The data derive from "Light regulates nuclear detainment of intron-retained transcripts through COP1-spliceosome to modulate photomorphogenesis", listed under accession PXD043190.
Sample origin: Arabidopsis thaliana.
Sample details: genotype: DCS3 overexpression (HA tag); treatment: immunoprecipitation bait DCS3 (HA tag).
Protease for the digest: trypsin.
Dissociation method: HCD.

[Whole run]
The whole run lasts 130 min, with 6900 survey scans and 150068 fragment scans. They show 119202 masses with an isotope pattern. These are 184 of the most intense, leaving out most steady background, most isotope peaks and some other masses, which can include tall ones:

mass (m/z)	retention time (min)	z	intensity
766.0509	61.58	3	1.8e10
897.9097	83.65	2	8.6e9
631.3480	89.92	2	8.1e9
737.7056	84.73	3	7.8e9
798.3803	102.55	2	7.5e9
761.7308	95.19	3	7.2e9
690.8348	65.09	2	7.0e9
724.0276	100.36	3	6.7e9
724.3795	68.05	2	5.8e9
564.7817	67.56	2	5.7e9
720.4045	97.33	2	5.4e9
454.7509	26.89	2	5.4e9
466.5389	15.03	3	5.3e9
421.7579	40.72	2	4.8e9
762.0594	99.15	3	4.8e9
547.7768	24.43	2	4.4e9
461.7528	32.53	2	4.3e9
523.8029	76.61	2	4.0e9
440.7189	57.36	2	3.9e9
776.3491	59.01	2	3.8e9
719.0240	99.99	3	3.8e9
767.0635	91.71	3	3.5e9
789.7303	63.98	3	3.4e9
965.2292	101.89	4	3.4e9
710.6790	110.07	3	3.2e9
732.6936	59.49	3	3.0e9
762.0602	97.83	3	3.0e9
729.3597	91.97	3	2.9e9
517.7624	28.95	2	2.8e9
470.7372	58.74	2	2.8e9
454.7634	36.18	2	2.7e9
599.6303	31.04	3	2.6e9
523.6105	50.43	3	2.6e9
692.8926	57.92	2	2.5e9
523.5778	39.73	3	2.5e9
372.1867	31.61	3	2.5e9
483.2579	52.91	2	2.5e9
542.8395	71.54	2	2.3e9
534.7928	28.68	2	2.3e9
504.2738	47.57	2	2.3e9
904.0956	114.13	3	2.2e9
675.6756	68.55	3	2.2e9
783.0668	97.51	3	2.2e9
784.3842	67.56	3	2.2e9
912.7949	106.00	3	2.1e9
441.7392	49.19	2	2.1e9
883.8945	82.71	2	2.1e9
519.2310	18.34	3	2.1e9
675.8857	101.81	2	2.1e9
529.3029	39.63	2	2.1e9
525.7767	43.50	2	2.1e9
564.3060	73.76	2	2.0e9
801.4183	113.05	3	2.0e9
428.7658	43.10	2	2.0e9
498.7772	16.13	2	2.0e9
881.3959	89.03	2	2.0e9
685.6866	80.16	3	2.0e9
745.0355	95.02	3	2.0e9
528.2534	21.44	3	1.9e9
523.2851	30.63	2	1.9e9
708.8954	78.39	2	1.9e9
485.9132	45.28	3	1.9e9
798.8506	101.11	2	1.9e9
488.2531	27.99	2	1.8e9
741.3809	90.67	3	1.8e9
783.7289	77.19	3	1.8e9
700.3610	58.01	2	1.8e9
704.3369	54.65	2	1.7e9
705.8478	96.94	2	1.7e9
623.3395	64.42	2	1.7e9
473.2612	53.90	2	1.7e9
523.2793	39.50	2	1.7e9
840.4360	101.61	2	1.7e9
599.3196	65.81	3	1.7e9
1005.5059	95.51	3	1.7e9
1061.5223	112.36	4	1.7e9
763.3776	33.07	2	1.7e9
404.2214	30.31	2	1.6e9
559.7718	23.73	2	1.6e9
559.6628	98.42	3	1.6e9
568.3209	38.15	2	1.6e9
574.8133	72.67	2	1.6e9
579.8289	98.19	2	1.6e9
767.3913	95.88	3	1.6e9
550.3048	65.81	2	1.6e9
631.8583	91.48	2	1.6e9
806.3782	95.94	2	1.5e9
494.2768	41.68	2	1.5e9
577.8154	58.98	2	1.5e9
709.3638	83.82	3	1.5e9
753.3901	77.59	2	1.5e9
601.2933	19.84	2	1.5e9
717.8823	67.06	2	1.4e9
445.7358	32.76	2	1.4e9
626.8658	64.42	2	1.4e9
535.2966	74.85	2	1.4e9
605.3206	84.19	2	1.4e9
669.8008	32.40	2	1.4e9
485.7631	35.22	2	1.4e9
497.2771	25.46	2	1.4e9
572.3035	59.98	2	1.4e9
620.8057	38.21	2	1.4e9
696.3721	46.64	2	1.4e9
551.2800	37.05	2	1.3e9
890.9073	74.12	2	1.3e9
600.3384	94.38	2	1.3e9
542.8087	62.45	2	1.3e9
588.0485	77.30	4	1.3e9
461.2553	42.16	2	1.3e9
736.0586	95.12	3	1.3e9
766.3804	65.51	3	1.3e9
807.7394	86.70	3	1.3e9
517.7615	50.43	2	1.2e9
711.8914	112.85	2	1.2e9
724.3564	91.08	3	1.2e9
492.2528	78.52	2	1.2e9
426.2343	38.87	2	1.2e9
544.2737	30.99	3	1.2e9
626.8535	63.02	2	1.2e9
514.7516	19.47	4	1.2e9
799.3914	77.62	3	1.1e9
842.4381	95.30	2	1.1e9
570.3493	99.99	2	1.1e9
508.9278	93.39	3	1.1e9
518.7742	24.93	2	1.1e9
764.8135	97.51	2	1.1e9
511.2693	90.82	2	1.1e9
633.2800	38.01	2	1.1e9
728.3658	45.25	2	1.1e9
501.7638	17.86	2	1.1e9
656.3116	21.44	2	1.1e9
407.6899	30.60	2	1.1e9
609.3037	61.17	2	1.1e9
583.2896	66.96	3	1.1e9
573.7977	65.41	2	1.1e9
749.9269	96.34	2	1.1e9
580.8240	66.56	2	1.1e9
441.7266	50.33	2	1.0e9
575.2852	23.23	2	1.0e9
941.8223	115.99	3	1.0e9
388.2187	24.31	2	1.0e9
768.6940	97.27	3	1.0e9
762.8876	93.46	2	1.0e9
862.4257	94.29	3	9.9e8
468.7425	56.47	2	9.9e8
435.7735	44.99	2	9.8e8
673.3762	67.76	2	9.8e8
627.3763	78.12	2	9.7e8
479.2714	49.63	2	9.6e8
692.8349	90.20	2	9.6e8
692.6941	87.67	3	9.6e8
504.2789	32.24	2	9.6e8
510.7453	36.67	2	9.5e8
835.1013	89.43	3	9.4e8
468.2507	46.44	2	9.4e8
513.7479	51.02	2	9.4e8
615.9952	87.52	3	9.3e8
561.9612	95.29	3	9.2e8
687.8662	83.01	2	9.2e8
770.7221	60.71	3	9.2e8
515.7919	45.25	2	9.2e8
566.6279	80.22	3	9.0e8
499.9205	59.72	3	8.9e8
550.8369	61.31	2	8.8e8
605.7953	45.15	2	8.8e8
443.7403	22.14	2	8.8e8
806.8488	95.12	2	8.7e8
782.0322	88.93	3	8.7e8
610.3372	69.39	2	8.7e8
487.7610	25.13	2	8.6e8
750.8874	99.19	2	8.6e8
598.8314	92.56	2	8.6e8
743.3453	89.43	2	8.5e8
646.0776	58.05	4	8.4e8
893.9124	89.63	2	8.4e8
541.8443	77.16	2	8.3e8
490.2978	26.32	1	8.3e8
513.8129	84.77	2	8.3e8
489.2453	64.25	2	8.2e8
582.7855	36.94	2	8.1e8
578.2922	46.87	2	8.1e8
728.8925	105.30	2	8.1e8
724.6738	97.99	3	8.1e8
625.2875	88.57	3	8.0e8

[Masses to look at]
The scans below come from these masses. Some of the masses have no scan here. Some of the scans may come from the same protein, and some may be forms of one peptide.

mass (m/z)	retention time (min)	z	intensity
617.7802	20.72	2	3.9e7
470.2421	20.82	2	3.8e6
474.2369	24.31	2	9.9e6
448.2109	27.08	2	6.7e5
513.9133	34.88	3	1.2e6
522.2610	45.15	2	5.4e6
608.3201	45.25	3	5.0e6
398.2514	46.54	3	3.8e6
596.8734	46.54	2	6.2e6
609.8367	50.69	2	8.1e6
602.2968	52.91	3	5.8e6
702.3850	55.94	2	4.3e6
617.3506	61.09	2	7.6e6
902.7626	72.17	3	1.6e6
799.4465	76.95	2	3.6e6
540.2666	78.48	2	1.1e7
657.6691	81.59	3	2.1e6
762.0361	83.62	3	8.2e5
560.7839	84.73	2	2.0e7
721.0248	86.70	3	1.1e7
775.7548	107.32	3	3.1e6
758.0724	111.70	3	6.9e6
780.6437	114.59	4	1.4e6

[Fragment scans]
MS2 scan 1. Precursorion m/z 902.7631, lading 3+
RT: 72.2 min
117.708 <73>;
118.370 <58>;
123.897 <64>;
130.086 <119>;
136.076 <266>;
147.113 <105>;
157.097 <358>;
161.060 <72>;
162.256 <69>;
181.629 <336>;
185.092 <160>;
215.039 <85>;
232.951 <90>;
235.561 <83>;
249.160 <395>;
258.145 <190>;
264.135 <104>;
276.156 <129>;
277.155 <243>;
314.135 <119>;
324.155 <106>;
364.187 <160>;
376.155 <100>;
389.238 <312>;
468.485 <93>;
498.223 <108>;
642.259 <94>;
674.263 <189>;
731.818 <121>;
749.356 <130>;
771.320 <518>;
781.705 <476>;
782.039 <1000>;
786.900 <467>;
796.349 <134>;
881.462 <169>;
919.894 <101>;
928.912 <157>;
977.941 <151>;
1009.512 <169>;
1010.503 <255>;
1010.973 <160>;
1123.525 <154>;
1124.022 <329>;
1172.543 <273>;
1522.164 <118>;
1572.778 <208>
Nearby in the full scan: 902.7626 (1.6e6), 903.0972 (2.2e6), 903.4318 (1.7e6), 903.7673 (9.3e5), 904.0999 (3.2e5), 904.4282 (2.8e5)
Ion assignments: 130.086 -> y1-NH3 | 136.076 -> Y immonium | 147.113 -> y1 | 249.160 -> a2 | 258.145 -> y2-H2O | 276.156 -> y2 | 277.155 -> b2 | 314.135 -> PES internal | 324.155 -> PPE internal | 364.187 -> b3 | 389.238 -> y3 | 498.223 -> PPESS internal | 781.705 -> y21 3+ | 782.039 -> y21 3+ M+1 | 786.900 -> y13 2+ | 881.462 -> y7 | 977.941 -> b18 2+ | 1009.512 -> y8 | 1123.525 -> y20 2+ | 1124.022 -> y20 2+ M+1 | 1572.778 -> y13
Possible identities:
- IYSPPESSASDPSELHQETYVLEK - 0.90

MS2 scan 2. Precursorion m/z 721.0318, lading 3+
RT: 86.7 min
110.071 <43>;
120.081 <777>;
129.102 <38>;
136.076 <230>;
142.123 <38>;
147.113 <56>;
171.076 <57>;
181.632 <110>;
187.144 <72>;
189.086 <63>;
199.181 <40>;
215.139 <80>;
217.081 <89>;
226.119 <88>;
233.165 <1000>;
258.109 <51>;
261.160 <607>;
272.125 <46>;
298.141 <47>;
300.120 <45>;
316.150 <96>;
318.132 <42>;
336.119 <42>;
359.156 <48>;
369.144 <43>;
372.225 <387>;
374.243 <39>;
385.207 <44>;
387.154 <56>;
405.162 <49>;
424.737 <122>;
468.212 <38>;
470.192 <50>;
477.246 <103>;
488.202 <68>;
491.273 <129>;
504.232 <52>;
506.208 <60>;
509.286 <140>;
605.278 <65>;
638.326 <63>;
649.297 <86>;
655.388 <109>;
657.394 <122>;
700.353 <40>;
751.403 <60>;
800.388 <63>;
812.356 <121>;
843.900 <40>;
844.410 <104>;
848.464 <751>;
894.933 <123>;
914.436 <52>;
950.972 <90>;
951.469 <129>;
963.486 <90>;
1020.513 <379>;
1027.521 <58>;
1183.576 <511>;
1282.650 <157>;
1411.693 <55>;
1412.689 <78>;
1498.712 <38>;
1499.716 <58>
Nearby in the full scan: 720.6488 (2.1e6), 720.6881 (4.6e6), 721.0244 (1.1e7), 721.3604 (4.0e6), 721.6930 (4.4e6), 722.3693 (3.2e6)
Ion assignments: 110.071 -> H immonium | 120.081 -> F immonium | 129.102 -> y1-H2O | 136.076 -> Y immonium | 147.113 -> y1 | 171.076 -> TS-H2O internal | 187.144 -> LT-CO internal | 189.086 -> TS internal | 215.139 -> LT internal | 217.081 -> SE internal | 226.119 -> PQ internal | 233.165 -> a2 | 261.160 -> b2 | 298.141 -> SEV-H2O internal | 300.120 -> TSE-H2O internal | 316.150 -> SEV internal | 318.132 -> TSE internal | 336.119 -> YGD internal | 372.225 -> y3 | 374.243 -> b3 | 405.162 -> STSE internal | 424.737 -> y7 2+ | 477.246 -> PLEH internal | 491.273 -> y4-H2O | 509.286 -> y4 | 638.326 -> y5 | 751.403 -> y6 | 800.388 -> y14 2+ | 843.900 -> y15 2+ | 848.464 -> y7 | 950.972 -> y17 2+ | 951.469 -> y17 2+ M+1 | 963.486 -> y8 | 1020.513 -> y9 | 1183.576 -> y10 | 1282.650 -> y11 | 1411.693 -> y12 | 1412.689 -> y12 M+1 | 1498.712 -> y13 | 1499.716 -> y13 M+1
Possible identities:
- FLLTSTSEVYGDPLEHPQK - 0.99

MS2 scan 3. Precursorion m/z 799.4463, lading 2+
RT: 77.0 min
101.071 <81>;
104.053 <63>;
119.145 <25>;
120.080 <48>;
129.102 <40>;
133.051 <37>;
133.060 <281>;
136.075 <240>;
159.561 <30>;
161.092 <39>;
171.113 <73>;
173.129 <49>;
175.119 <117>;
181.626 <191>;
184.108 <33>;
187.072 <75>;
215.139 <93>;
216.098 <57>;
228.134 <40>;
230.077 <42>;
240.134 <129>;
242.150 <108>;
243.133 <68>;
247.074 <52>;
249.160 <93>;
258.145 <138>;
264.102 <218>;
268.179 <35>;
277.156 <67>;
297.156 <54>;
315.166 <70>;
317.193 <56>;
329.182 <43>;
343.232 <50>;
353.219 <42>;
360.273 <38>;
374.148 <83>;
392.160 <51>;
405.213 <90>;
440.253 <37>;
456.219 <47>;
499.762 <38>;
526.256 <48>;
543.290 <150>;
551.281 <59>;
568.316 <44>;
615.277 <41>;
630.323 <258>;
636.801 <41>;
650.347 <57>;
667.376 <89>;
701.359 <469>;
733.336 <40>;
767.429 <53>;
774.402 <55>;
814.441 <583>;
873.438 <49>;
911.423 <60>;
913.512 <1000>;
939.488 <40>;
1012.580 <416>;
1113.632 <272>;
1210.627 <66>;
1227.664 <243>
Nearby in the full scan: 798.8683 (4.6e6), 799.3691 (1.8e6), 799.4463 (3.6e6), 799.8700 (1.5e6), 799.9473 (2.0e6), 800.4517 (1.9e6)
Ion assignments: 171.113 -> b2 | 175.119 -> y1 | 216.098 -> NT internal | 228.134 -> LN internal | 240.134 -> b3-H2O | 258.145 -> b3 | 297.156 -> SLN-H2O internal | 315.166 -> SLN internal | 317.193 -> y3 | 329.182 -> LNT internal | 353.219 -> b4-H2O | 543.290 -> y5 | 630.323 -> y6 | 667.376 -> b7-H2O | 701.359 -> y7 | 767.429 -> b8-NH3 | 814.441 -> y8 | 913.512 -> y9 | 1012.580 -> y10 | 1113.632 -> y11 | 1227.664 -> y12
Possible identities:
- LGSLNTVVIASPEAAR - 0.99

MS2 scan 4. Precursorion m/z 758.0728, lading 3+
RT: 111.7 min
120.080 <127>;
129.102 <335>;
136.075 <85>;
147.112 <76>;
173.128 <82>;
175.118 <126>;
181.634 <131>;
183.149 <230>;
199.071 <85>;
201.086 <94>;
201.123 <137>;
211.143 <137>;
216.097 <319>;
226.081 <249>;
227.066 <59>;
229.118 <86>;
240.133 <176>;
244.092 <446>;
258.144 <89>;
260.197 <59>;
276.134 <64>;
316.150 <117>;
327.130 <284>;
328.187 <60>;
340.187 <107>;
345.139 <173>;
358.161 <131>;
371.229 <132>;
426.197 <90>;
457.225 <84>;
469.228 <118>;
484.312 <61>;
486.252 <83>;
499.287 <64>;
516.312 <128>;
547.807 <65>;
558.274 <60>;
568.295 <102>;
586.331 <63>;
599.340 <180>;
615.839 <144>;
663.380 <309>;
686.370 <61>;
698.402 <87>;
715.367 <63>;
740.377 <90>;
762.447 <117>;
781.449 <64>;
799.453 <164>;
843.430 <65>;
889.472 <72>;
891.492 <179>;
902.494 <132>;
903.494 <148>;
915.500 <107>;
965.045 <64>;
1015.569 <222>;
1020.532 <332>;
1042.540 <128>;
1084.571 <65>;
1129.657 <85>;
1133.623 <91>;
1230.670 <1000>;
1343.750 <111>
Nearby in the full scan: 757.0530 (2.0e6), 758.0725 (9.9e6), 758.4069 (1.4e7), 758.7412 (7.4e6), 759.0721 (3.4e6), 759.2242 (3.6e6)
Ion assignments: 120.080 -> F immonium | 129.102 -> y1-H2O | 147.112 -> y1 | 173.128 -> TV-CO internal | 183.149 -> IP-CO internal | 201.123 -> TV internal | 211.143 -> IP internal | 216.097 -> a2 | 226.081 -> b2-H2O | 227.066 -> b2-NH3 | 229.118 -> DL internal | 240.133 -> EK-H2O internal | 244.092 -> b2 | 258.144 -> EK internal | 260.197 -> y2 | 276.134 -> FQ internal | 316.150 -> TVD internal | 327.130 -> b3-H2O | 328.187 -> VDL internal | 340.187 -> PIE internal | 345.139 -> b3 | 358.161 -> DLE internal | 371.229 -> y3-NH3 | 426.197 -> b4-H2O | 457.225 -> VDLE internal | 469.228 -> PIEE internal | 484.312 -> LEKI internal | 486.252 -> DLEK internal | 499.287 -> y4-NH3 | 516.312 -> y4 | 568.295 -> PIEEV internal | 615.839 -> y10 2+ | 663.380 -> y5 | 715.367 -> PIEEVF internal | 762.447 -> y6 | 891.492 -> y7 | 1020.532 -> y8 | 1042.540 -> b9 | 1133.623 -> y9 | 1230.670 -> y10 | 1343.750 -> y11
Possible identities:
- NETVDLEKIPIEEVFQQLK - 0.99

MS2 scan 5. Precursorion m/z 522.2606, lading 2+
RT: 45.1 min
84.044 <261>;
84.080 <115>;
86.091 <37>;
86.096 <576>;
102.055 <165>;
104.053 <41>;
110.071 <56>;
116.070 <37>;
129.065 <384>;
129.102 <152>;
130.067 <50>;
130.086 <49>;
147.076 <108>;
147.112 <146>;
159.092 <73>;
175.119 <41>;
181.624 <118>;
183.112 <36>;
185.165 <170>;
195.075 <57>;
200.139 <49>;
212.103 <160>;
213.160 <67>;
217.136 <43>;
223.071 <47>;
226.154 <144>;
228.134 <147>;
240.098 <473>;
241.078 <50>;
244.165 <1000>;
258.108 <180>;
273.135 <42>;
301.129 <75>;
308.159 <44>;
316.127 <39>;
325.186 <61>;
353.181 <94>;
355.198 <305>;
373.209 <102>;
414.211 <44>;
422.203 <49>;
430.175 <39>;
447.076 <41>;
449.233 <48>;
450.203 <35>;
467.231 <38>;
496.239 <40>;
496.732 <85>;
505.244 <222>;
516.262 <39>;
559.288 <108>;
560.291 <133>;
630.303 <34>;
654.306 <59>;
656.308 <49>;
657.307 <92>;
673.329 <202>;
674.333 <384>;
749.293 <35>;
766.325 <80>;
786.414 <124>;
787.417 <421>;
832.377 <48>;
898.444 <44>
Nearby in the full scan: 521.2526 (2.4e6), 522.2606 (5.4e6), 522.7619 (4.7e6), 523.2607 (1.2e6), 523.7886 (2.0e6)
Ion assignments: 84.044 -> E-H2O immonium | 84.080 -> K-NH3 immonium | 86.096 -> L/I immonium | 102.055 -> a1 | 129.102 -> y1-H2O | 130.086 -> y1-NH3 | 147.112 -> y1 | 159.092 -> W immonium | 200.139 -> LN-CO internal | 226.154 -> y2-H2O | 228.134 -> LN internal | 240.098 -> b2-H2O | 244.165 -> y2 | 258.108 -> b2 | 273.135 -> NW-CO internal | 301.129 -> NW internal | 316.127 -> WE internal | 353.181 -> b3-H2O | 355.198 -> y3-H2O | 373.209 -> y3 | 414.211 -> LNW internal | 430.175 -> NWE internal | 559.288 -> y4 | 656.308 -> y5-NH3 | 673.329 -> y5 | 786.414 -> y6
Possible identities:
- EQLNWEPK - 0.99

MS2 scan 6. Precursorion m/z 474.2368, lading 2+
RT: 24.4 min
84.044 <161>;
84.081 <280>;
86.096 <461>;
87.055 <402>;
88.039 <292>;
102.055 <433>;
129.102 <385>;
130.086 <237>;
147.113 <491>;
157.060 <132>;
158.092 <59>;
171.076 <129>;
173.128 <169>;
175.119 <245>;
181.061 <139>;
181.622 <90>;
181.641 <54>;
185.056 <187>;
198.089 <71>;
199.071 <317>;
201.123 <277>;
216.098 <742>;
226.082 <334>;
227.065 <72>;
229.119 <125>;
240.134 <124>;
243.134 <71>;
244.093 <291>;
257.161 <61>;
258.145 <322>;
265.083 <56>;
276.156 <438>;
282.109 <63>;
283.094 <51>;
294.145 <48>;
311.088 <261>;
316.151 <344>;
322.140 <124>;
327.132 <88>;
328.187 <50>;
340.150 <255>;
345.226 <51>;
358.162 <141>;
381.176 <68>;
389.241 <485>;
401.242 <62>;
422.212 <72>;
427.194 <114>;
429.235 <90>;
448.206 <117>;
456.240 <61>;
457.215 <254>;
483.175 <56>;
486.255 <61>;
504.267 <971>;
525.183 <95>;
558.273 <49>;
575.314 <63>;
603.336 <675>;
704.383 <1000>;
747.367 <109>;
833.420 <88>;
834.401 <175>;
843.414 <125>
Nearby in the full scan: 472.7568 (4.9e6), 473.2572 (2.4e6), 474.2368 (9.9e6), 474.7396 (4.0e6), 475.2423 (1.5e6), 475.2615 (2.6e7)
Ion assignments: 84.044 -> E-H2O immonium | 84.081 -> K-NH3 immonium | 86.096 -> L/I immonium | 87.055 -> a1 | 88.039 -> D immonium | 102.055 -> E immonium | 129.102 -> y1-H2O | 130.086 -> y1-NH3 | 147.113 -> y1 | 173.128 -> TV-CO internal | 201.123 -> TV internal | 216.098 -> a2 | 226.082 -> b2-H2O | 227.065 -> b2-NH3 | 229.119 -> DL internal | 243.134 -> LE internal | 244.093 -> b2 | 258.145 -> y2-H2O | 276.156 -> y2 | 316.151 -> TVD internal | 327.132 -> b3-H2O | 328.187 -> VDL internal | 340.150 -> DLE-H2O internal | 358.162 -> DLE internal | 389.241 -> y3 | 429.235 -> TVDL internal | 486.255 -> y4-H2O | 504.267 -> y4 | 603.336 -> y5 | 704.383 -> y6 | 833.420 -> y7
Possible identities:
- NETVDLEK - 0.99

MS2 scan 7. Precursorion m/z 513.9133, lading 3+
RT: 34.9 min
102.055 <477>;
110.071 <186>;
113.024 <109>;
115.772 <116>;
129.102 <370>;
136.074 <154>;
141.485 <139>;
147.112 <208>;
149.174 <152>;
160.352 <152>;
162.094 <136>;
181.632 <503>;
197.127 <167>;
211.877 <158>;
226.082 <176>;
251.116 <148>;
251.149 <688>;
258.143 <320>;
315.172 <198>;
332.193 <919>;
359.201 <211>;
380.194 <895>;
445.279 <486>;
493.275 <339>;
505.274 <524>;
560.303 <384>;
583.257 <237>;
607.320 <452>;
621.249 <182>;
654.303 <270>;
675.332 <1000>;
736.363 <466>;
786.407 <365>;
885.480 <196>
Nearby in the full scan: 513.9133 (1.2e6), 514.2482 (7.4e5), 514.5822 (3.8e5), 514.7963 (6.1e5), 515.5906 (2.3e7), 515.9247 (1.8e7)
Ion assignments: 102.055 -> E immonium | 110.071 -> H immonium | 129.102 -> y1-H2O | 147.112 -> y1 | 251.149 -> b2 | 258.143 -> y2-NH3 | 332.193 -> y3 | 380.194 -> b3 | 445.279 -> y4 | 493.275 -> b4 | 560.303 -> y5 | 607.320 -> b5 | 675.332 -> y6 | 736.363 -> b6
Possible identities:
- LHELNEEDDLGQK - 0.99

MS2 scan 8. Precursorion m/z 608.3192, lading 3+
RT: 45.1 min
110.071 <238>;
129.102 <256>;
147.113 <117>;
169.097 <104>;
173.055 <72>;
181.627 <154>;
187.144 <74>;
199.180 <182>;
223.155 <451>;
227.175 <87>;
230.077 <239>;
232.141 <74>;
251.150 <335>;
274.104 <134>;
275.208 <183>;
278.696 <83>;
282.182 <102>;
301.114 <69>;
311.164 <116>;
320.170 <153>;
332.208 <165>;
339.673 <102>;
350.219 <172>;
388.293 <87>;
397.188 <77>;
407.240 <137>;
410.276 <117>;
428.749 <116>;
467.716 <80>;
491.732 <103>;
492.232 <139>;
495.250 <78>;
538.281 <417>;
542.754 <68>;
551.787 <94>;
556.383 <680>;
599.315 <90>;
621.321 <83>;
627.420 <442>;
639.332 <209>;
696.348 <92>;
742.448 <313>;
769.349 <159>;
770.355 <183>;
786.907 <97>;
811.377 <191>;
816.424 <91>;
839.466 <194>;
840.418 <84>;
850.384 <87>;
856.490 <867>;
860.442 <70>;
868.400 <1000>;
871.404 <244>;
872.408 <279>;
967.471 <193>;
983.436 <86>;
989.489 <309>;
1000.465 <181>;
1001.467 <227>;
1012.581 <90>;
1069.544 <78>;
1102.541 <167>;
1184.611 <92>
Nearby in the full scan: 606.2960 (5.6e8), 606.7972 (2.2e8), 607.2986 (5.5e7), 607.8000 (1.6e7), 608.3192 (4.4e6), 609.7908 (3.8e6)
Ion assignments: 110.071 -> H immonium | 129.102 -> y1-H2O | 147.113 -> y1 | 169.097 -> AP internal | 173.055 -> GD internal | 223.155 -> a2 | 230.077 -> ND internal | 251.150 -> b2 | 274.104 -> TGD internal | 275.208 -> y2 | 278.696 -> y5 2+ | 282.182 -> PAL internal | 301.114 -> NDA internal | 311.164 -> b6-H2O 2+ | 320.170 -> b6 2+ | 332.208 -> b3-H2O | 339.673 -> b7-H2O 2+ | 350.219 -> b3 | 388.293 -> y3 | 397.188 -> b8-H2O 2+ | 407.240 -> b4 | 410.276 -> PALK internal | 428.749 -> y8 2+ | 538.281 -> b5 | 556.383 -> y5 | 621.321 -> b6-H2O | 627.420 -> y6 | 639.332 -> b6 | 696.348 -> b7 | 742.448 -> y7 | 786.907 -> y16 2+ | 811.377 -> b8 | 839.466 -> y8-NH3 | 850.384 -> b9-H2O | 856.490 -> y8 | 868.400 -> b9 | 967.471 -> b10 | 1012.581 -> y10
Possible identities:
- HIVGMTGDGVNDAPALKK - 0.99

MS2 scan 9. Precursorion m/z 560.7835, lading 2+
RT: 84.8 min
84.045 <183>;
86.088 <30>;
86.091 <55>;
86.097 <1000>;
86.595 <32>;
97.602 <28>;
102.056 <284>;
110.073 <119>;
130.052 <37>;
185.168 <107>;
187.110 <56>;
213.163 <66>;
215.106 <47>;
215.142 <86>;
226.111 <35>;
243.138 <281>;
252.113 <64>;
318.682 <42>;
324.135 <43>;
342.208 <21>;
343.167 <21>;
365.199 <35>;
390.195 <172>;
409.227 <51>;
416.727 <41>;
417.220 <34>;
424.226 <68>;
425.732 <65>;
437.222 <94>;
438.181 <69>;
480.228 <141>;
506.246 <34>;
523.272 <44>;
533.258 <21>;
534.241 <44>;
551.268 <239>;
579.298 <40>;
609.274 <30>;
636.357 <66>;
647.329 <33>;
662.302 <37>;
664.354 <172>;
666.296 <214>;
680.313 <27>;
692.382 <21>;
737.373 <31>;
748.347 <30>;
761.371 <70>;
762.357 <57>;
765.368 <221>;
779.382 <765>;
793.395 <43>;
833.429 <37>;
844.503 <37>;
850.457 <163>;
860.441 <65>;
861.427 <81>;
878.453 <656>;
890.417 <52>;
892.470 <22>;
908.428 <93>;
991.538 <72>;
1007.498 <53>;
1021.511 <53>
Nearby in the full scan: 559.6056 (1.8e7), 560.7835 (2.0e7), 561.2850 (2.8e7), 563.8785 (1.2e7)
Ion assignments: none made
Possible identities: no reliable match

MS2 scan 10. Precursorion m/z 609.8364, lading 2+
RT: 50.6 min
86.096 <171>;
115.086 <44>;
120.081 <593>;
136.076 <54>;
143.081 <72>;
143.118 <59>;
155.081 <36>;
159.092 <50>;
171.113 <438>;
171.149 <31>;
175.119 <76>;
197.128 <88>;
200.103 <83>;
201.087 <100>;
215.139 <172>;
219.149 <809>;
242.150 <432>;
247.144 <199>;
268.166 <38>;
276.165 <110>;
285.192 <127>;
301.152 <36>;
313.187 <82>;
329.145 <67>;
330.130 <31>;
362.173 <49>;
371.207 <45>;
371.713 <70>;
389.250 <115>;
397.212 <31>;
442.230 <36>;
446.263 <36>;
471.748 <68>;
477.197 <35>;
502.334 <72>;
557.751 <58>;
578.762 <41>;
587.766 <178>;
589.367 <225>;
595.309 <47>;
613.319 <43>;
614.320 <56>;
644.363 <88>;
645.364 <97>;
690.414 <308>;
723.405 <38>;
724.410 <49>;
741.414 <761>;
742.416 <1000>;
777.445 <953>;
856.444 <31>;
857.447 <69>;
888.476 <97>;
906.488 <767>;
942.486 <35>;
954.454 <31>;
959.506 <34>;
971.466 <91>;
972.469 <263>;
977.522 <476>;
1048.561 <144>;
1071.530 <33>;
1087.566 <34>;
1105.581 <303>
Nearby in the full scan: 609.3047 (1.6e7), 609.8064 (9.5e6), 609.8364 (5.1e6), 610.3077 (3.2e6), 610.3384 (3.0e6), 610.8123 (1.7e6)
Ion assignments: 86.096 -> L/I immonium | 115.086 -> AA-CO internal | 143.081 -> AA internal | 143.118 -> a2 | 171.113 -> b2 | 175.119 -> y1 | 197.128 -> IT-H2O internal | 200.103 -> GAA internal | 201.087 -> AE internal | 215.139 -> IT internal | 242.150 -> b3 | 276.165 -> y2 | 285.192 -> a4 | 313.187 -> b4 | 329.145 -> GAAE internal | 389.250 -> y3 | 442.230 -> b5 | 502.334 -> y4 | 589.367 -> y5 | 690.414 -> y6 | 777.445 -> y7 | 888.476 -> y8-H2O | 906.488 -> y8 | 959.506 -> y9-H2O | 977.522 -> y9 | 1048.561 -> y10 | 1087.566 -> y11-H2O | 1105.581 -> y11
Possible identities:
- LGAAESTSLITR - 0.99

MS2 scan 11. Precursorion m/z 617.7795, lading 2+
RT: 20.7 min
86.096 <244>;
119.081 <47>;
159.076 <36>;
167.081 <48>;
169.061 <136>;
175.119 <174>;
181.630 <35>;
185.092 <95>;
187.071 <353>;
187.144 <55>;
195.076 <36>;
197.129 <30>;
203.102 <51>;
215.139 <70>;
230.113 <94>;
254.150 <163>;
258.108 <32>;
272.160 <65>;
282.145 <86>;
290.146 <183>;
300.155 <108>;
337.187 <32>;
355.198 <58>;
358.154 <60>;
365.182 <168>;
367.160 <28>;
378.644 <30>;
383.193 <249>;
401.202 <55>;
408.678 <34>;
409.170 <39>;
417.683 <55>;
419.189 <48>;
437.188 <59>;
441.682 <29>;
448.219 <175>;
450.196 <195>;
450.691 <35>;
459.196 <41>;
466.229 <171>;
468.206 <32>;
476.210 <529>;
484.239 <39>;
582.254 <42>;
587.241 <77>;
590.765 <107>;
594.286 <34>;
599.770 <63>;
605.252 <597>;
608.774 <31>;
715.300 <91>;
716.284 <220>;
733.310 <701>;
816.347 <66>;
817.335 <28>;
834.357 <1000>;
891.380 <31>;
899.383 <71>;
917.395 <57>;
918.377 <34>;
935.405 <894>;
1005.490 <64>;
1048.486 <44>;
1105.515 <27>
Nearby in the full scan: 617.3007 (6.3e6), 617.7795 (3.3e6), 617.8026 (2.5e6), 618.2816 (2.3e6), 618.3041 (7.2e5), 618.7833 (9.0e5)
Ion assignments: 86.096 -> L/I immonium | 159.076 -> a2 | 169.061 -> b2-H2O | 175.119 -> y1 | 185.092 -> TT-H2O internal | 187.071 -> b2 | 187.144 -> LT-CO internal | 197.129 -> LT-H2O internal | 203.102 -> TT internal | 215.139 -> LT internal | 230.113 -> TQ internal | 258.108 -> QE internal | 272.160 -> a3 | 282.145 -> b3-H2O | 290.146 -> y2 | 300.155 -> b3 | 358.154 -> y6-H2O 2+ | 367.160 -> y6 2+ | 383.193 -> b4-H2O | 401.202 -> b4 | 408.678 -> y7-H2O 2+ | 409.170 -> y7-NH3 2+ | 417.683 -> y7 2+ | 419.189 -> y3 | 459.196 -> y8-H2O 2+ | 468.206 -> y8 2+ | 476.210 -> y4 | 484.239 -> b5-H2O | 587.241 -> y5-H2O | 605.252 -> y5 | 608.774 -> precursor-H2O 2+ | 715.300 -> y6-H2O | 716.284 -> y6-NH3 | 733.310 -> y6 | 816.347 -> y7-H2O | 817.335 -> y7-NH3 | 834.357 -> y7 | 917.395 -> y8-H2O | 918.377 -> y8-NH3 | 935.405 -> y8 | 1048.486 -> y9 | 1105.515 -> y10
Possible identities:
- EGLTTQEGEDR - 0.99

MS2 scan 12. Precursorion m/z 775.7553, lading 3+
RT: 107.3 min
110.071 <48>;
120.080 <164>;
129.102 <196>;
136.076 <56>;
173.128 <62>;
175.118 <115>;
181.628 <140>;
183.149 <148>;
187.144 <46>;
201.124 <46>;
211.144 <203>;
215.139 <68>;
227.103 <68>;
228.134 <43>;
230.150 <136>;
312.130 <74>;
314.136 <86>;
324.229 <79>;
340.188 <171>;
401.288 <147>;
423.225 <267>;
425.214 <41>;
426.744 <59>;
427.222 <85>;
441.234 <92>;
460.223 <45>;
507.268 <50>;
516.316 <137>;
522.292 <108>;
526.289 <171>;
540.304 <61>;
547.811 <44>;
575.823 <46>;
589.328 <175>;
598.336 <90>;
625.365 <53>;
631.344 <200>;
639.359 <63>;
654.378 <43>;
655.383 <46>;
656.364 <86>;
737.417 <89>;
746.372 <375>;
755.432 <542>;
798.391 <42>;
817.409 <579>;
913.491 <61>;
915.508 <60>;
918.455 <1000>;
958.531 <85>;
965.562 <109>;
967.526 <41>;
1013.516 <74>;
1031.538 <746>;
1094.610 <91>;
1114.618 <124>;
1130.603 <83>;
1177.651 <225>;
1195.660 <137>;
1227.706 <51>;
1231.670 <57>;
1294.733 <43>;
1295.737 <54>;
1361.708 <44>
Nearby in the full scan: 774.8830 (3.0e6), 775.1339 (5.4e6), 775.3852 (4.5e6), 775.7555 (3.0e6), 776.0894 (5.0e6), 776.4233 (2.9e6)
Ion assignments: 173.128 -> SI-CO internal | 175.118 -> y1 | 183.149 -> PL-CO internal | 187.144 -> LT-CO internal | 201.124 -> SI internal | 211.144 -> PL internal | 215.139 -> LT internal | 227.103 -> PE internal | 230.150 -> b2 | 314.136 -> PES internal | 340.188 -> PLE internal | 401.288 -> y3 | 426.744 -> b8 2+ | 427.222 -> PESI internal | 441.234 -> PLET internal | 507.268 -> y9-H2O 2+ | 516.316 -> y4 | 526.289 -> PESIV internal | 540.304 -> PLETV internal | 547.811 -> b10 2+ | 589.328 -> b11-H2O 2+ | 598.336 -> b11 2+ | 631.344 -> y5 | 639.359 -> b12-NH3 2+ | 656.364 -> b6 | 737.417 -> b7-H2O | 746.372 -> y6 | 755.432 -> b7 | 817.409 -> y7 | 918.455 -> y8 | 965.562 -> b9 | 1031.538 -> y9 | 1094.610 -> b10 | 1130.603 -> y10 | 1177.651 -> b11-H2O | 1195.660 -> b11 | 1231.670 -> y11 | 1294.733 -> b12 | 1295.737 -> b12 M+1
Possible identities:
- TKPESIVPLETVLTADDDIIR - 0.99

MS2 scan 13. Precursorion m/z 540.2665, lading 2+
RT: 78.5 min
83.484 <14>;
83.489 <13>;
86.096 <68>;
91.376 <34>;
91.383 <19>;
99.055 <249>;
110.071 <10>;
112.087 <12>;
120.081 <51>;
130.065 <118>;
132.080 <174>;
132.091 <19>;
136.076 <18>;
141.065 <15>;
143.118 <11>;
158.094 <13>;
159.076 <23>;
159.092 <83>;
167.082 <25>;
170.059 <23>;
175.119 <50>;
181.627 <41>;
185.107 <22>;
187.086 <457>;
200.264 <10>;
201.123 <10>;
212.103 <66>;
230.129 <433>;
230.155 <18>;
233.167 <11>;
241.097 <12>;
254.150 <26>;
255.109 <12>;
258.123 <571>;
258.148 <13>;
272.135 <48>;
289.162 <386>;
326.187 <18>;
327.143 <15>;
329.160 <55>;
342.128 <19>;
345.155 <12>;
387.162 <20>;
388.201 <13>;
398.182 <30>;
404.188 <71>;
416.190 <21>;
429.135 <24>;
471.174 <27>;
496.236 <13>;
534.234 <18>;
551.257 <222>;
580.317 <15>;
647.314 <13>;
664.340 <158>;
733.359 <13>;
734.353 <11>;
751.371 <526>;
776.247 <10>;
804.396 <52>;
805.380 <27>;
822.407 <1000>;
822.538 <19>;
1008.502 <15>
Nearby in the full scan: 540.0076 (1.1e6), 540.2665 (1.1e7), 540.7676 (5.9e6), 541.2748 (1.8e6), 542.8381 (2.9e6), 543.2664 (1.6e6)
Ion assignments: 86.096 -> L/I immonium | 112.087 -> R-NH3 immonium | 120.081 -> F immonium | 141.065 -> AS-H2O internal | 158.094 -> y1-NH3 | 159.076 -> AS internal | 159.092 -> W immonium | 175.119 -> y1 | 201.123 -> SL internal | 230.129 -> a2 | 258.123 -> b2 | 272.135 -> y2-NH3 | 289.162 -> y2 | 327.143 -> WAS-H2O internal | 329.160 -> b3 | 345.155 -> WAS internal | 387.162 -> y3-NH3 | 398.182 -> b4-H2O | 404.188 -> y3 | 416.190 -> b4 | 496.236 -> y8-NH3 2+ | 534.234 -> y4-NH3 | 551.257 -> y4 | 647.314 -> y5-NH3 | 664.340 -> y5 | 733.359 -> y6-H2O | 734.353 -> y6-NH3 | 751.371 -> y6 | 804.396 -> y7-H2O | 805.380 -> y7-NH3 | 822.407 -> y7
Possible identities:
- AWASLFDNR - 0.99

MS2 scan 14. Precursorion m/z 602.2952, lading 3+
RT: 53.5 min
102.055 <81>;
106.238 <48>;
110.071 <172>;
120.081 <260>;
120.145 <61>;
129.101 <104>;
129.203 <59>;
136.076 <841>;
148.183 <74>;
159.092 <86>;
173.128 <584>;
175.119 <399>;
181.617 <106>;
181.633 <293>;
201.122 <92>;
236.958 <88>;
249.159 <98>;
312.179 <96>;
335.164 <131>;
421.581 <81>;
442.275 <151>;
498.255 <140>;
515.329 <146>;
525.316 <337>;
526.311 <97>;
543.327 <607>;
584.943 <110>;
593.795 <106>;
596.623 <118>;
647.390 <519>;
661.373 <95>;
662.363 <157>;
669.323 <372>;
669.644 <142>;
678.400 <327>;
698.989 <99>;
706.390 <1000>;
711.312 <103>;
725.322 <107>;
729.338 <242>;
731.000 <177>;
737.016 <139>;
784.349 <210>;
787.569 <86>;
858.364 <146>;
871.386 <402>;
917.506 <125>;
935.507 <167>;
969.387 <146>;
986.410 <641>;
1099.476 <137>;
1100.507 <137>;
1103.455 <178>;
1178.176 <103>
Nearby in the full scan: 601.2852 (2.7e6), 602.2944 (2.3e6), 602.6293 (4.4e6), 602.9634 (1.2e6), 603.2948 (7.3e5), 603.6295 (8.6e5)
Ion assignments: 110.071 -> H immonium | 136.076 -> Y immonium | 159.092 -> W immonium | 175.119 -> y1 | 312.179 -> y2 | 335.164 -> y5 2+ | 442.275 -> b4 | 498.255 -> y3 | 515.329 -> a5 | 525.316 -> b5-H2O | 543.327 -> b5 | 596.623 -> precursor-NH3 3+ | 669.323 -> y5 | 706.390 -> b6 | 784.349 -> y6 | 871.386 -> y7 | 969.387 -> y8-NH3 | 986.410 -> y8
Possible identities:
- RTALTYIDSDGNWHR - 0.99

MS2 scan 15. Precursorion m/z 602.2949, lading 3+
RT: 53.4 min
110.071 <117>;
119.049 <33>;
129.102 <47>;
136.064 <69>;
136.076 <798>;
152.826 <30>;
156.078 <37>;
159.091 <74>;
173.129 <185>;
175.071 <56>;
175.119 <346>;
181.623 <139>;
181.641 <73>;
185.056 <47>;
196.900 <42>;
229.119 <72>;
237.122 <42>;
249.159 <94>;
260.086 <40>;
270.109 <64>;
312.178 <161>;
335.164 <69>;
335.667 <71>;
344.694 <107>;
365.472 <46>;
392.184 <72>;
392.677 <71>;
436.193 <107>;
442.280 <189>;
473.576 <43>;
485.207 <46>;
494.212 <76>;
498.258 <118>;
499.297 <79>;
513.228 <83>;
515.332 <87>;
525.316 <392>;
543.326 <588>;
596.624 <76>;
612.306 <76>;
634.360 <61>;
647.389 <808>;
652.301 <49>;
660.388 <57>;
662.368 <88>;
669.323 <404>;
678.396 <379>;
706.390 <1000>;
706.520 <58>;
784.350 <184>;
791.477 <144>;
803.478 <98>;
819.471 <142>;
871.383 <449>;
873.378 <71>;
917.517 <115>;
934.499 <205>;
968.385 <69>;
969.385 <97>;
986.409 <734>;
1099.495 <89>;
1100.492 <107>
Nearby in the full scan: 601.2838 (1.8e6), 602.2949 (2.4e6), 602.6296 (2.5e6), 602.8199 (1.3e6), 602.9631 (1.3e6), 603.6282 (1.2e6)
Same precursor as scan 14 and at about the same time. The peaks in common include that scan's y1, y2, y3, y5, y5 2+, y6, y7 and y8.
Ion assignments: 110.071 -> H immonium | 136.076 -> Y immonium | 159.091 -> W immonium | 175.119 -> y1 | 229.119 -> ID internal | 260.086 -> SDG internal | 312.178 -> y2 | 335.164 -> y5 2+ | 344.694 -> b6-H2O 2+ | 392.184 -> YID internal | 392.677 -> y6 2+ | 436.193 -> y7 2+ | 442.280 -> b4 | 498.258 -> y3 | 515.332 -> a5 | 525.316 -> b5-H2O | 543.326 -> b5 | 596.624 -> precursor-NH3 3+ | 612.306 -> y4 | 652.301 -> y5-NH3 | 669.323 -> y5 | 678.396 -> a6 | 706.390 -> b6 | 784.350 -> y6 | 791.477 -> a7 | 819.471 -> b7 | 871.383 -> y7 | 934.499 -> b8 | 969.385 -> y8-NH3 | 986.409 -> y8 | 1099.495 -> y9 | 1100.492 -> y9 M+1
Possible identities:
- RTALTYIDSDGNWHR - 0.99

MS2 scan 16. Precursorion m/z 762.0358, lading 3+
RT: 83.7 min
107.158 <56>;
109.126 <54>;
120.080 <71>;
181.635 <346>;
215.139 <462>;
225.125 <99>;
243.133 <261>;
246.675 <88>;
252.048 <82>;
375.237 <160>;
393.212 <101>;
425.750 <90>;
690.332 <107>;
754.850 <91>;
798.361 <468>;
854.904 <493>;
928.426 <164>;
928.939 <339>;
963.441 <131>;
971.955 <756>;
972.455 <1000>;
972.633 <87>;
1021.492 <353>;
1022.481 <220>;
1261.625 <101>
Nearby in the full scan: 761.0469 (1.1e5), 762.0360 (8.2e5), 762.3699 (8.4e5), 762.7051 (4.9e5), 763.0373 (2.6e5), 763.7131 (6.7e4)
Ion assignments: 120.080 -> F immonium | 215.139 -> a2 | 225.125 -> b2-H2O | 243.133 -> b2 | 375.237 -> y3 | 690.332 -> y12 2+ | 754.850 -> y13 2+ | 798.361 -> y14 2+ | 854.904 -> y15 2+ | 928.426 -> y16 2+ | 963.441 -> y17-NH3 2+ | 971.955 -> y17 2+ | 972.455 -> y17 2+ M+1 | 1021.492 -> y18 2+
Possible identities:
- ELVSFISESSDREESVDISR - 0.90

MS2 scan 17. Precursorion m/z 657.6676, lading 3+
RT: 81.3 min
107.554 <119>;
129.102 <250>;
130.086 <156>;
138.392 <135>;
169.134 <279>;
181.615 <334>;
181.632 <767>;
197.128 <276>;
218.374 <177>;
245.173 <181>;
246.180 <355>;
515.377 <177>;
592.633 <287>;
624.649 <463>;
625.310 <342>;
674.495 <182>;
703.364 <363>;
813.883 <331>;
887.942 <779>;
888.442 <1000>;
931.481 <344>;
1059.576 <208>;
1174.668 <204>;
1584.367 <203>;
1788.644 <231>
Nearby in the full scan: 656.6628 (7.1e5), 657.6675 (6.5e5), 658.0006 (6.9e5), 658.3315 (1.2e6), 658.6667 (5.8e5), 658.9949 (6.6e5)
Ion assignments: 129.102 -> y1-H2O | 130.086 -> y1-NH3 | 169.134 -> a2 | 197.128 -> b2 | 246.180 -> y2 | 624.649 -> y17 3+ | 703.364 -> y6 | 887.942 -> y16 2+ | 888.442 -> y16 2+ M+1 | 931.481 -> y8 | 1059.576 -> y9
Possible identities:
- VPPDSTDSLKDIVENDVK - 0.90

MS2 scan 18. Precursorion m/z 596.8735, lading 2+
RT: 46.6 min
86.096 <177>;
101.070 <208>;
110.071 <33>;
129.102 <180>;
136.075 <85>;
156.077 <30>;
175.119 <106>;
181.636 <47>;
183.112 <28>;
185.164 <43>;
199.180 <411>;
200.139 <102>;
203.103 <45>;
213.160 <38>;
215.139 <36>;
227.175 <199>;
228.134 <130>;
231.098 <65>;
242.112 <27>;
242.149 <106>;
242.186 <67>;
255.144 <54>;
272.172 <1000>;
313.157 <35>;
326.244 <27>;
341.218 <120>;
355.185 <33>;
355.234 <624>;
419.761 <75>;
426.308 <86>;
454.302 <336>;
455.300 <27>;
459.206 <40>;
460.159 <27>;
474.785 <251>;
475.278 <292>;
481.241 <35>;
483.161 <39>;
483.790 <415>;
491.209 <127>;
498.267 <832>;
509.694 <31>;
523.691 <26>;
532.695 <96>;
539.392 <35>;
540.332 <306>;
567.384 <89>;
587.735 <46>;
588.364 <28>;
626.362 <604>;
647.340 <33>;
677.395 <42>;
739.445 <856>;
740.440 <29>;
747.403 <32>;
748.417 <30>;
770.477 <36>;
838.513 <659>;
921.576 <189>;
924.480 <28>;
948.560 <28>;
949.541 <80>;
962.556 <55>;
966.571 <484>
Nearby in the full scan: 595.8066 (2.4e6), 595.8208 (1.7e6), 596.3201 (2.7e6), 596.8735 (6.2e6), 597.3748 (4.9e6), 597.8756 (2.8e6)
Ion assignments: 86.096 -> L/I immonium | 101.070 -> Q immonium | 175.119 -> y1 | 185.164 -> VL-CO internal | 199.180 -> a2 | 200.139 -> QV-CO internal | 213.160 -> VL internal | 227.175 -> b2 | 228.134 -> QV internal | 242.149 -> LQ internal | 242.186 -> LK internal | 255.144 -> y2-NH3 | 272.172 -> y2 | 341.218 -> LQV internal | 355.234 -> b3 | 419.761 -> y7 2+ | 426.308 -> a4 | 454.302 -> b4 | 474.785 -> y8-H2O 2+ | 475.278 -> y8-NH3 2+ | 481.241 -> y4-NH3 | 483.790 -> y8 2+ | 498.267 -> y4 | 539.392 -> a5 | 540.332 -> y9 2+ | 567.384 -> b5 | 588.364 -> precursor-NH3 2+ | 626.362 -> y5 | 739.445 -> y6 | 838.513 -> y7 | 921.576 -> b8 | 948.560 -> y8-H2O | 949.541 -> y8-NH3 | 966.571 -> y8
Possible identities:
- LLQVLKPEPR - 0.99

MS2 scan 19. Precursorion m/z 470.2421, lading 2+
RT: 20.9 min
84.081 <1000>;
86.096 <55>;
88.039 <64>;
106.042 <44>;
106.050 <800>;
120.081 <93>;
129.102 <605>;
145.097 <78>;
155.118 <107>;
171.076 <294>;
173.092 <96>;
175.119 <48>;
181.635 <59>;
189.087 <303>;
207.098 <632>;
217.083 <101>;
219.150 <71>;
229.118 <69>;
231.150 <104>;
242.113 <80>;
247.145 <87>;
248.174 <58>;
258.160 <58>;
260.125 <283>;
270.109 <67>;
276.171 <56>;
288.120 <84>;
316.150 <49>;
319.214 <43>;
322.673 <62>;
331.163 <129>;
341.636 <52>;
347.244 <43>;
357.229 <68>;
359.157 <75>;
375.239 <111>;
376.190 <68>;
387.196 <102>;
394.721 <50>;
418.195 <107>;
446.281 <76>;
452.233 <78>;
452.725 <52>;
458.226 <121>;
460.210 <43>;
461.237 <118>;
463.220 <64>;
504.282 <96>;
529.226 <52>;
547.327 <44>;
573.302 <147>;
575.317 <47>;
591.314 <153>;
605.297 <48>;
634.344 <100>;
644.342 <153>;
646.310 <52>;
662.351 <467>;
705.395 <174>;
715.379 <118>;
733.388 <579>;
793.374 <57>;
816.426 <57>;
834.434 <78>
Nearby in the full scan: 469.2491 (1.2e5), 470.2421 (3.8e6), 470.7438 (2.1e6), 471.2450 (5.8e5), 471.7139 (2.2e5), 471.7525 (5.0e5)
Ion assignments: 84.081 -> K-NH3 immonium | 88.039 -> y1-H2O | 106.050 -> y1 | 120.081 -> F immonium | 145.097 -> AT-CO internal | 173.092 -> AT internal | 189.087 -> y2-H2O | 207.098 -> y2 | 217.083 -> ES internal | 219.150 -> FV-CO internal | 229.118 -> VE internal | 247.145 -> FV internal | 248.174 -> a2 | 258.160 -> b2-H2O | 260.125 -> y3-H2O | 270.109 -> ESA-H2O internal | 276.171 -> b2 | 288.120 -> ESA internal | 316.150 -> VES internal | 322.673 -> b6-H2O 2+ | 331.163 -> y4-H2O | 347.244 -> a3 | 357.229 -> b3-H2O | 359.157 -> ESAA internal | 375.239 -> b3 | 376.190 -> FVE internal | 418.195 -> y5-H2O | 461.237 -> precursor-H2O 2+ | 463.220 -> FVES internal | 504.282 -> b4 | 573.302 -> b5-H2O | 591.314 -> b5 | 644.342 -> b6-H2O | 646.310 -> y7-H2O | 662.351 -> b6 | 705.395 -> a7 | 715.379 -> b7-H2O | 733.388 -> b7 | 793.374 -> y8-H2O | 816.426 -> b8-H2O | 834.434 -> b8
Possible identities:
- KFVESAATS - 0.99

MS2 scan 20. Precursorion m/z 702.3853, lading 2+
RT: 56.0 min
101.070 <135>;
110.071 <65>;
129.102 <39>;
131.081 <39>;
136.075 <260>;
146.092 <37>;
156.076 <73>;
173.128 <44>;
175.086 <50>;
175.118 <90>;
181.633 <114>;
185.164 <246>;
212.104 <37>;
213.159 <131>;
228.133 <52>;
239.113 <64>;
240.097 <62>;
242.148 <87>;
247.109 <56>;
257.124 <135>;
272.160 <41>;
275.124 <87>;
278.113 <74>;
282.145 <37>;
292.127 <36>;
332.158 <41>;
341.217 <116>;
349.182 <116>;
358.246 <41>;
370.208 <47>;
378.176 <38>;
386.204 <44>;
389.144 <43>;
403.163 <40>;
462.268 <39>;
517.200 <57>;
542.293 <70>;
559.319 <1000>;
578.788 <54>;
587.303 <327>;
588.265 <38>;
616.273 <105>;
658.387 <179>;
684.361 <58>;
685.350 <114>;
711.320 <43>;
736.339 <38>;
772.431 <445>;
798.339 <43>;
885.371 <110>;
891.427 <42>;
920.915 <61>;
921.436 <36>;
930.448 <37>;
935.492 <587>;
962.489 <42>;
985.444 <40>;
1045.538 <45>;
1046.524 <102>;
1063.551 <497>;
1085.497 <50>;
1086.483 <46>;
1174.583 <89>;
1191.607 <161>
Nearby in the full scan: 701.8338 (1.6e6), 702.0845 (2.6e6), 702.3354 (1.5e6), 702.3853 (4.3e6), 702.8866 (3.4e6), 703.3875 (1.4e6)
Ion assignments: 101.070 -> Q immonium | 136.075 -> Y immonium | 175.118 -> y1 | 185.164 -> a2 | 213.159 -> b2 | 242.148 -> LQ internal | 257.124 -> QQ internal | 278.113 -> YN internal | 292.127 -> QY internal | 332.158 -> y3-NH3 | 341.217 -> b3 | 349.182 -> y3 | 370.208 -> LQQ internal | 462.268 -> y4 | 542.293 -> y5-NH3 | 559.319 -> y5 | 587.303 -> y10-H2O 2+ | 658.387 -> y6 | 772.431 -> y7 | 935.492 -> y8 | 1045.538 -> y9-H2O | 1046.524 -> y9-NH3 | 1063.551 -> y9 | 1174.583 -> y10-NH3 | 1191.607 -> y10
Possible identities:
- VLQQYNVPISSR - 0.99

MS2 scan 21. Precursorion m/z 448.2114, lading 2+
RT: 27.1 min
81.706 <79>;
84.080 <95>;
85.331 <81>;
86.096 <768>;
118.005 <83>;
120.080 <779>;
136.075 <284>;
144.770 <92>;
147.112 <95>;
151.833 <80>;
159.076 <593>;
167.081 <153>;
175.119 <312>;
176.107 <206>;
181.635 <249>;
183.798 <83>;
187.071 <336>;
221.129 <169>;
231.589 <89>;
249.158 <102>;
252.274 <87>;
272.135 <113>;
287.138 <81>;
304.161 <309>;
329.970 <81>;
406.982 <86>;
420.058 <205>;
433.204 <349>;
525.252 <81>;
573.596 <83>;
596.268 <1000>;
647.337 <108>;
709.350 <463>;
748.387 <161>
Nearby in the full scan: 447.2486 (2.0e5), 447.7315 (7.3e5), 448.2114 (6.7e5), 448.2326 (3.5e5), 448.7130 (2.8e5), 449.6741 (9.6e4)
Ion assignments: 86.096 -> L/I immonium | 136.075 -> Y immonium | 159.076 -> a2 | 175.119 -> y1 | 187.071 -> b2 | 287.138 -> y2-NH3 | 304.161 -> y2 | 433.204 -> y3 | 596.268 -> y4 | 709.350 -> y5
Possible identities:
- DALYEER - 0.98

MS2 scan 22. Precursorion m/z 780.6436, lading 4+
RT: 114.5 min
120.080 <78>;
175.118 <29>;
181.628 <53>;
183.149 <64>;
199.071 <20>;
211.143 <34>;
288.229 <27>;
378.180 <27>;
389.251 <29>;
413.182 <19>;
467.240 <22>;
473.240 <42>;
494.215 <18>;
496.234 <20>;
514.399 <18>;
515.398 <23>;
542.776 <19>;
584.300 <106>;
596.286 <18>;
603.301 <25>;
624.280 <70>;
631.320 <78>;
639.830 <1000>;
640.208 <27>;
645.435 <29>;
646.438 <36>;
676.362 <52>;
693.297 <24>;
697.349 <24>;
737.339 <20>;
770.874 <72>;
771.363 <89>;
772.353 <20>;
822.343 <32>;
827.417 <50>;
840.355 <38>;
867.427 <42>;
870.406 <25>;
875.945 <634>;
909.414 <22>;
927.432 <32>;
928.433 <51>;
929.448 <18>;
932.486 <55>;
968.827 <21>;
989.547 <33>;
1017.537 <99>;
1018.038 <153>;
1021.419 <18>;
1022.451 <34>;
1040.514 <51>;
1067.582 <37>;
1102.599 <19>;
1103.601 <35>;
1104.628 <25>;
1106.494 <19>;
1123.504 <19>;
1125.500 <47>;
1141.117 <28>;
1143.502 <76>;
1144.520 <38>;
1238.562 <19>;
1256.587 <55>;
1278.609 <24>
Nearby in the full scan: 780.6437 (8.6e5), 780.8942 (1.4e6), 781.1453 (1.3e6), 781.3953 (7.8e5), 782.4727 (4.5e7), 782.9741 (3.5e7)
Ion assignments: 120.080 -> F immonium | 175.118 -> y1 | 183.149 -> LP-CO internal | 199.071 -> b2-H2O | 211.143 -> LP internal | 389.251 -> y3 | 413.182 -> PWE internal | 473.240 -> PLFD internal | 542.776 -> y9 2+ | 584.300 -> y15 3+ | 603.301 -> PPRHD internal | 624.280 -> PGGPWE internal | 631.320 -> y11-NH3 2+ | 639.830 -> y11 2+ | 676.362 -> y6 | 693.297 -> b7-H2O | 697.349 -> y12 2+ | 770.874 -> y13 2+ | 822.343 -> b8-H2O | 827.417 -> y14 2+ | 840.355 -> b8 | 867.427 -> y15-NH3 2+ | 875.945 -> y15 2+ | 928.433 -> y8 | 932.486 -> y16 2+ | 1017.537 -> y18 2+ | 1018.038 -> y18 2+ M+1 | 1040.514 -> precursor 3+ | 1125.500 -> b11-H2O | 1143.502 -> b11 | 1256.587 -> b12
Possible identities:
- ESPGGPWEFVGLLPLFDPPRHDSAETIR - 0.99

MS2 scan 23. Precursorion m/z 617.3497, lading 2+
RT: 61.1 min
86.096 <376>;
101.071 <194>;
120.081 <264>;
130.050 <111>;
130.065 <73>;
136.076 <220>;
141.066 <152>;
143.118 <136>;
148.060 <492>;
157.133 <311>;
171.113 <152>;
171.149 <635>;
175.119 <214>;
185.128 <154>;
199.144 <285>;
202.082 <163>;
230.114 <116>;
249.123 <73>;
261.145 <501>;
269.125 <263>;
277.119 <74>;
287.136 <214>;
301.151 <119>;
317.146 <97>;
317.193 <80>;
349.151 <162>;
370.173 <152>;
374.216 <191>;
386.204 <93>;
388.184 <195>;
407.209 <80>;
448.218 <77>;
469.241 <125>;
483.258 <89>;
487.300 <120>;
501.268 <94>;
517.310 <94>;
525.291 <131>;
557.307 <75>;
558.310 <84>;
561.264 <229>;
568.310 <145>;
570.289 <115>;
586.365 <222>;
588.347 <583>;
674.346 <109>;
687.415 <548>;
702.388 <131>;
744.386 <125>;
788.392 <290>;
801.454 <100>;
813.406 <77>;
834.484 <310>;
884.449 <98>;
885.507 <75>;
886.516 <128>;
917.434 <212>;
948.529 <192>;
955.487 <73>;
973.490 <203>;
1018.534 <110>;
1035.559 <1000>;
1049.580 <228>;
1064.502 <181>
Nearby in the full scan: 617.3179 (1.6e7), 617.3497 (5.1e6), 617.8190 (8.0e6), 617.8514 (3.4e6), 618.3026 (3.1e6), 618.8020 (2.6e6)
Ion assignments: 86.096 -> L/I immonium | 101.071 -> Q immonium | 120.081 -> F immonium | 171.149 -> a2 | 175.119 -> y1 | 199.144 -> b2 | 301.151 -> VSN internal | 349.151 -> SNF internal | 448.218 -> VSNF internal | 517.310 -> y4 | 588.347 -> y5 | 687.415 -> y6 | 834.484 -> y7 | 948.529 -> y8 | 1018.534 -> y9-NH3 | 1035.559 -> y9
Possible identities:
- VVSNFVAQTIR - 0.99

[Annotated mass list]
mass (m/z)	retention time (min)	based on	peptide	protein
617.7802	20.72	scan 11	EGLTTQEGEDR	AHA1 (or a close relative)
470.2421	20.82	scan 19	KFVESAATS	PSBP1
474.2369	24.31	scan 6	NETVDLEK	AHA1 (or a close relative)
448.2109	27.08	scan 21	DALYEER	VPS39
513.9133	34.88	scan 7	LHELNEEDDLGQK	REC3
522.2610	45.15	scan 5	EQLNWEPK	UXS1
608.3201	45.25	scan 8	HIVGMTGDGVNDAPALKK	AHA1 (or a close relative)
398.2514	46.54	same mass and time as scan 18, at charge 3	LLQVLKPEPR	HLB1
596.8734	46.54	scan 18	LLQVLKPEPR	HLB1
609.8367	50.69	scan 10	LGAAESTSLITR	UXS1
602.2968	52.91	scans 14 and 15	RTALTYIDSDGNWHR	AHA1
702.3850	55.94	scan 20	VLQQYNVPISSR	GRXS15
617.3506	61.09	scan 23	VVSNFVAQTIR	UXS1
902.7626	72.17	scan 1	IYSPPESSASDPSELHQETYVLEK	VPS39
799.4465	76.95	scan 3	LGSLNTVVIASPEAAR	CYP76C1
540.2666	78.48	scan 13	AWASLFDNR	AHA1
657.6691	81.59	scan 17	VPPDSTDSLKDIVENDVK	GRXS15
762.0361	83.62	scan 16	ELVSFISESSDREESVDISR	CYP76C1
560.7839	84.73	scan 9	unknown	-
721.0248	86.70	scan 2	FLLTSTSEVYGDPLEHPQK	UXS1
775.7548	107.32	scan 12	TKPESIVPLETVLTADDDIIR	RPS6
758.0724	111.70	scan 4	NETVDLEKIPIEEVFQQLK	AHA1 (or a close relative)
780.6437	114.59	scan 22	ESPGGPWEFVGLLPLFDPPRHDSAETIR	AHA1

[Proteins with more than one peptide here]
- Scans 1 and 21: 2 peptides of Vacuolar sorting protein 39 (VPS39, Q8L5Y0). These scans cover residues 40-63 and 723-729 of its 1000 residues.
- Scans 2, 5, 10 and 23: 4 peptides of UDP-glucuronic acid decarboxylase 1 (UXS1, Q8VZC0). These scans cover residues 72-83, 228-246, 304-314 and 401-408 of its 435 residues.
- Scans 3 and 16: 2 peptides of Cytochrome P450 76C1 (CYP76C1, O64636). These scans cover residues 77-92 and 161-180 of its 512 residues.
- Scans 4, 6, 8, 11, 13, 14, 15 and 22: 7 peptides of ATPase 1, plasma membrane-type (AHA1, P20649). These scans cover residues 9-27, 31-41, 406-420, 471-498, 581-598 and 849-857 of its 949 residues. 4 of the peptides could also come from a close relative.
- Scans 17 and 20: 2 peptides of Monothiol glutaredoxin-S15, mitochondrial (GRXS15, Q8LBK6). These scans cover residues 57-74 and 100-111 of its 169 residues.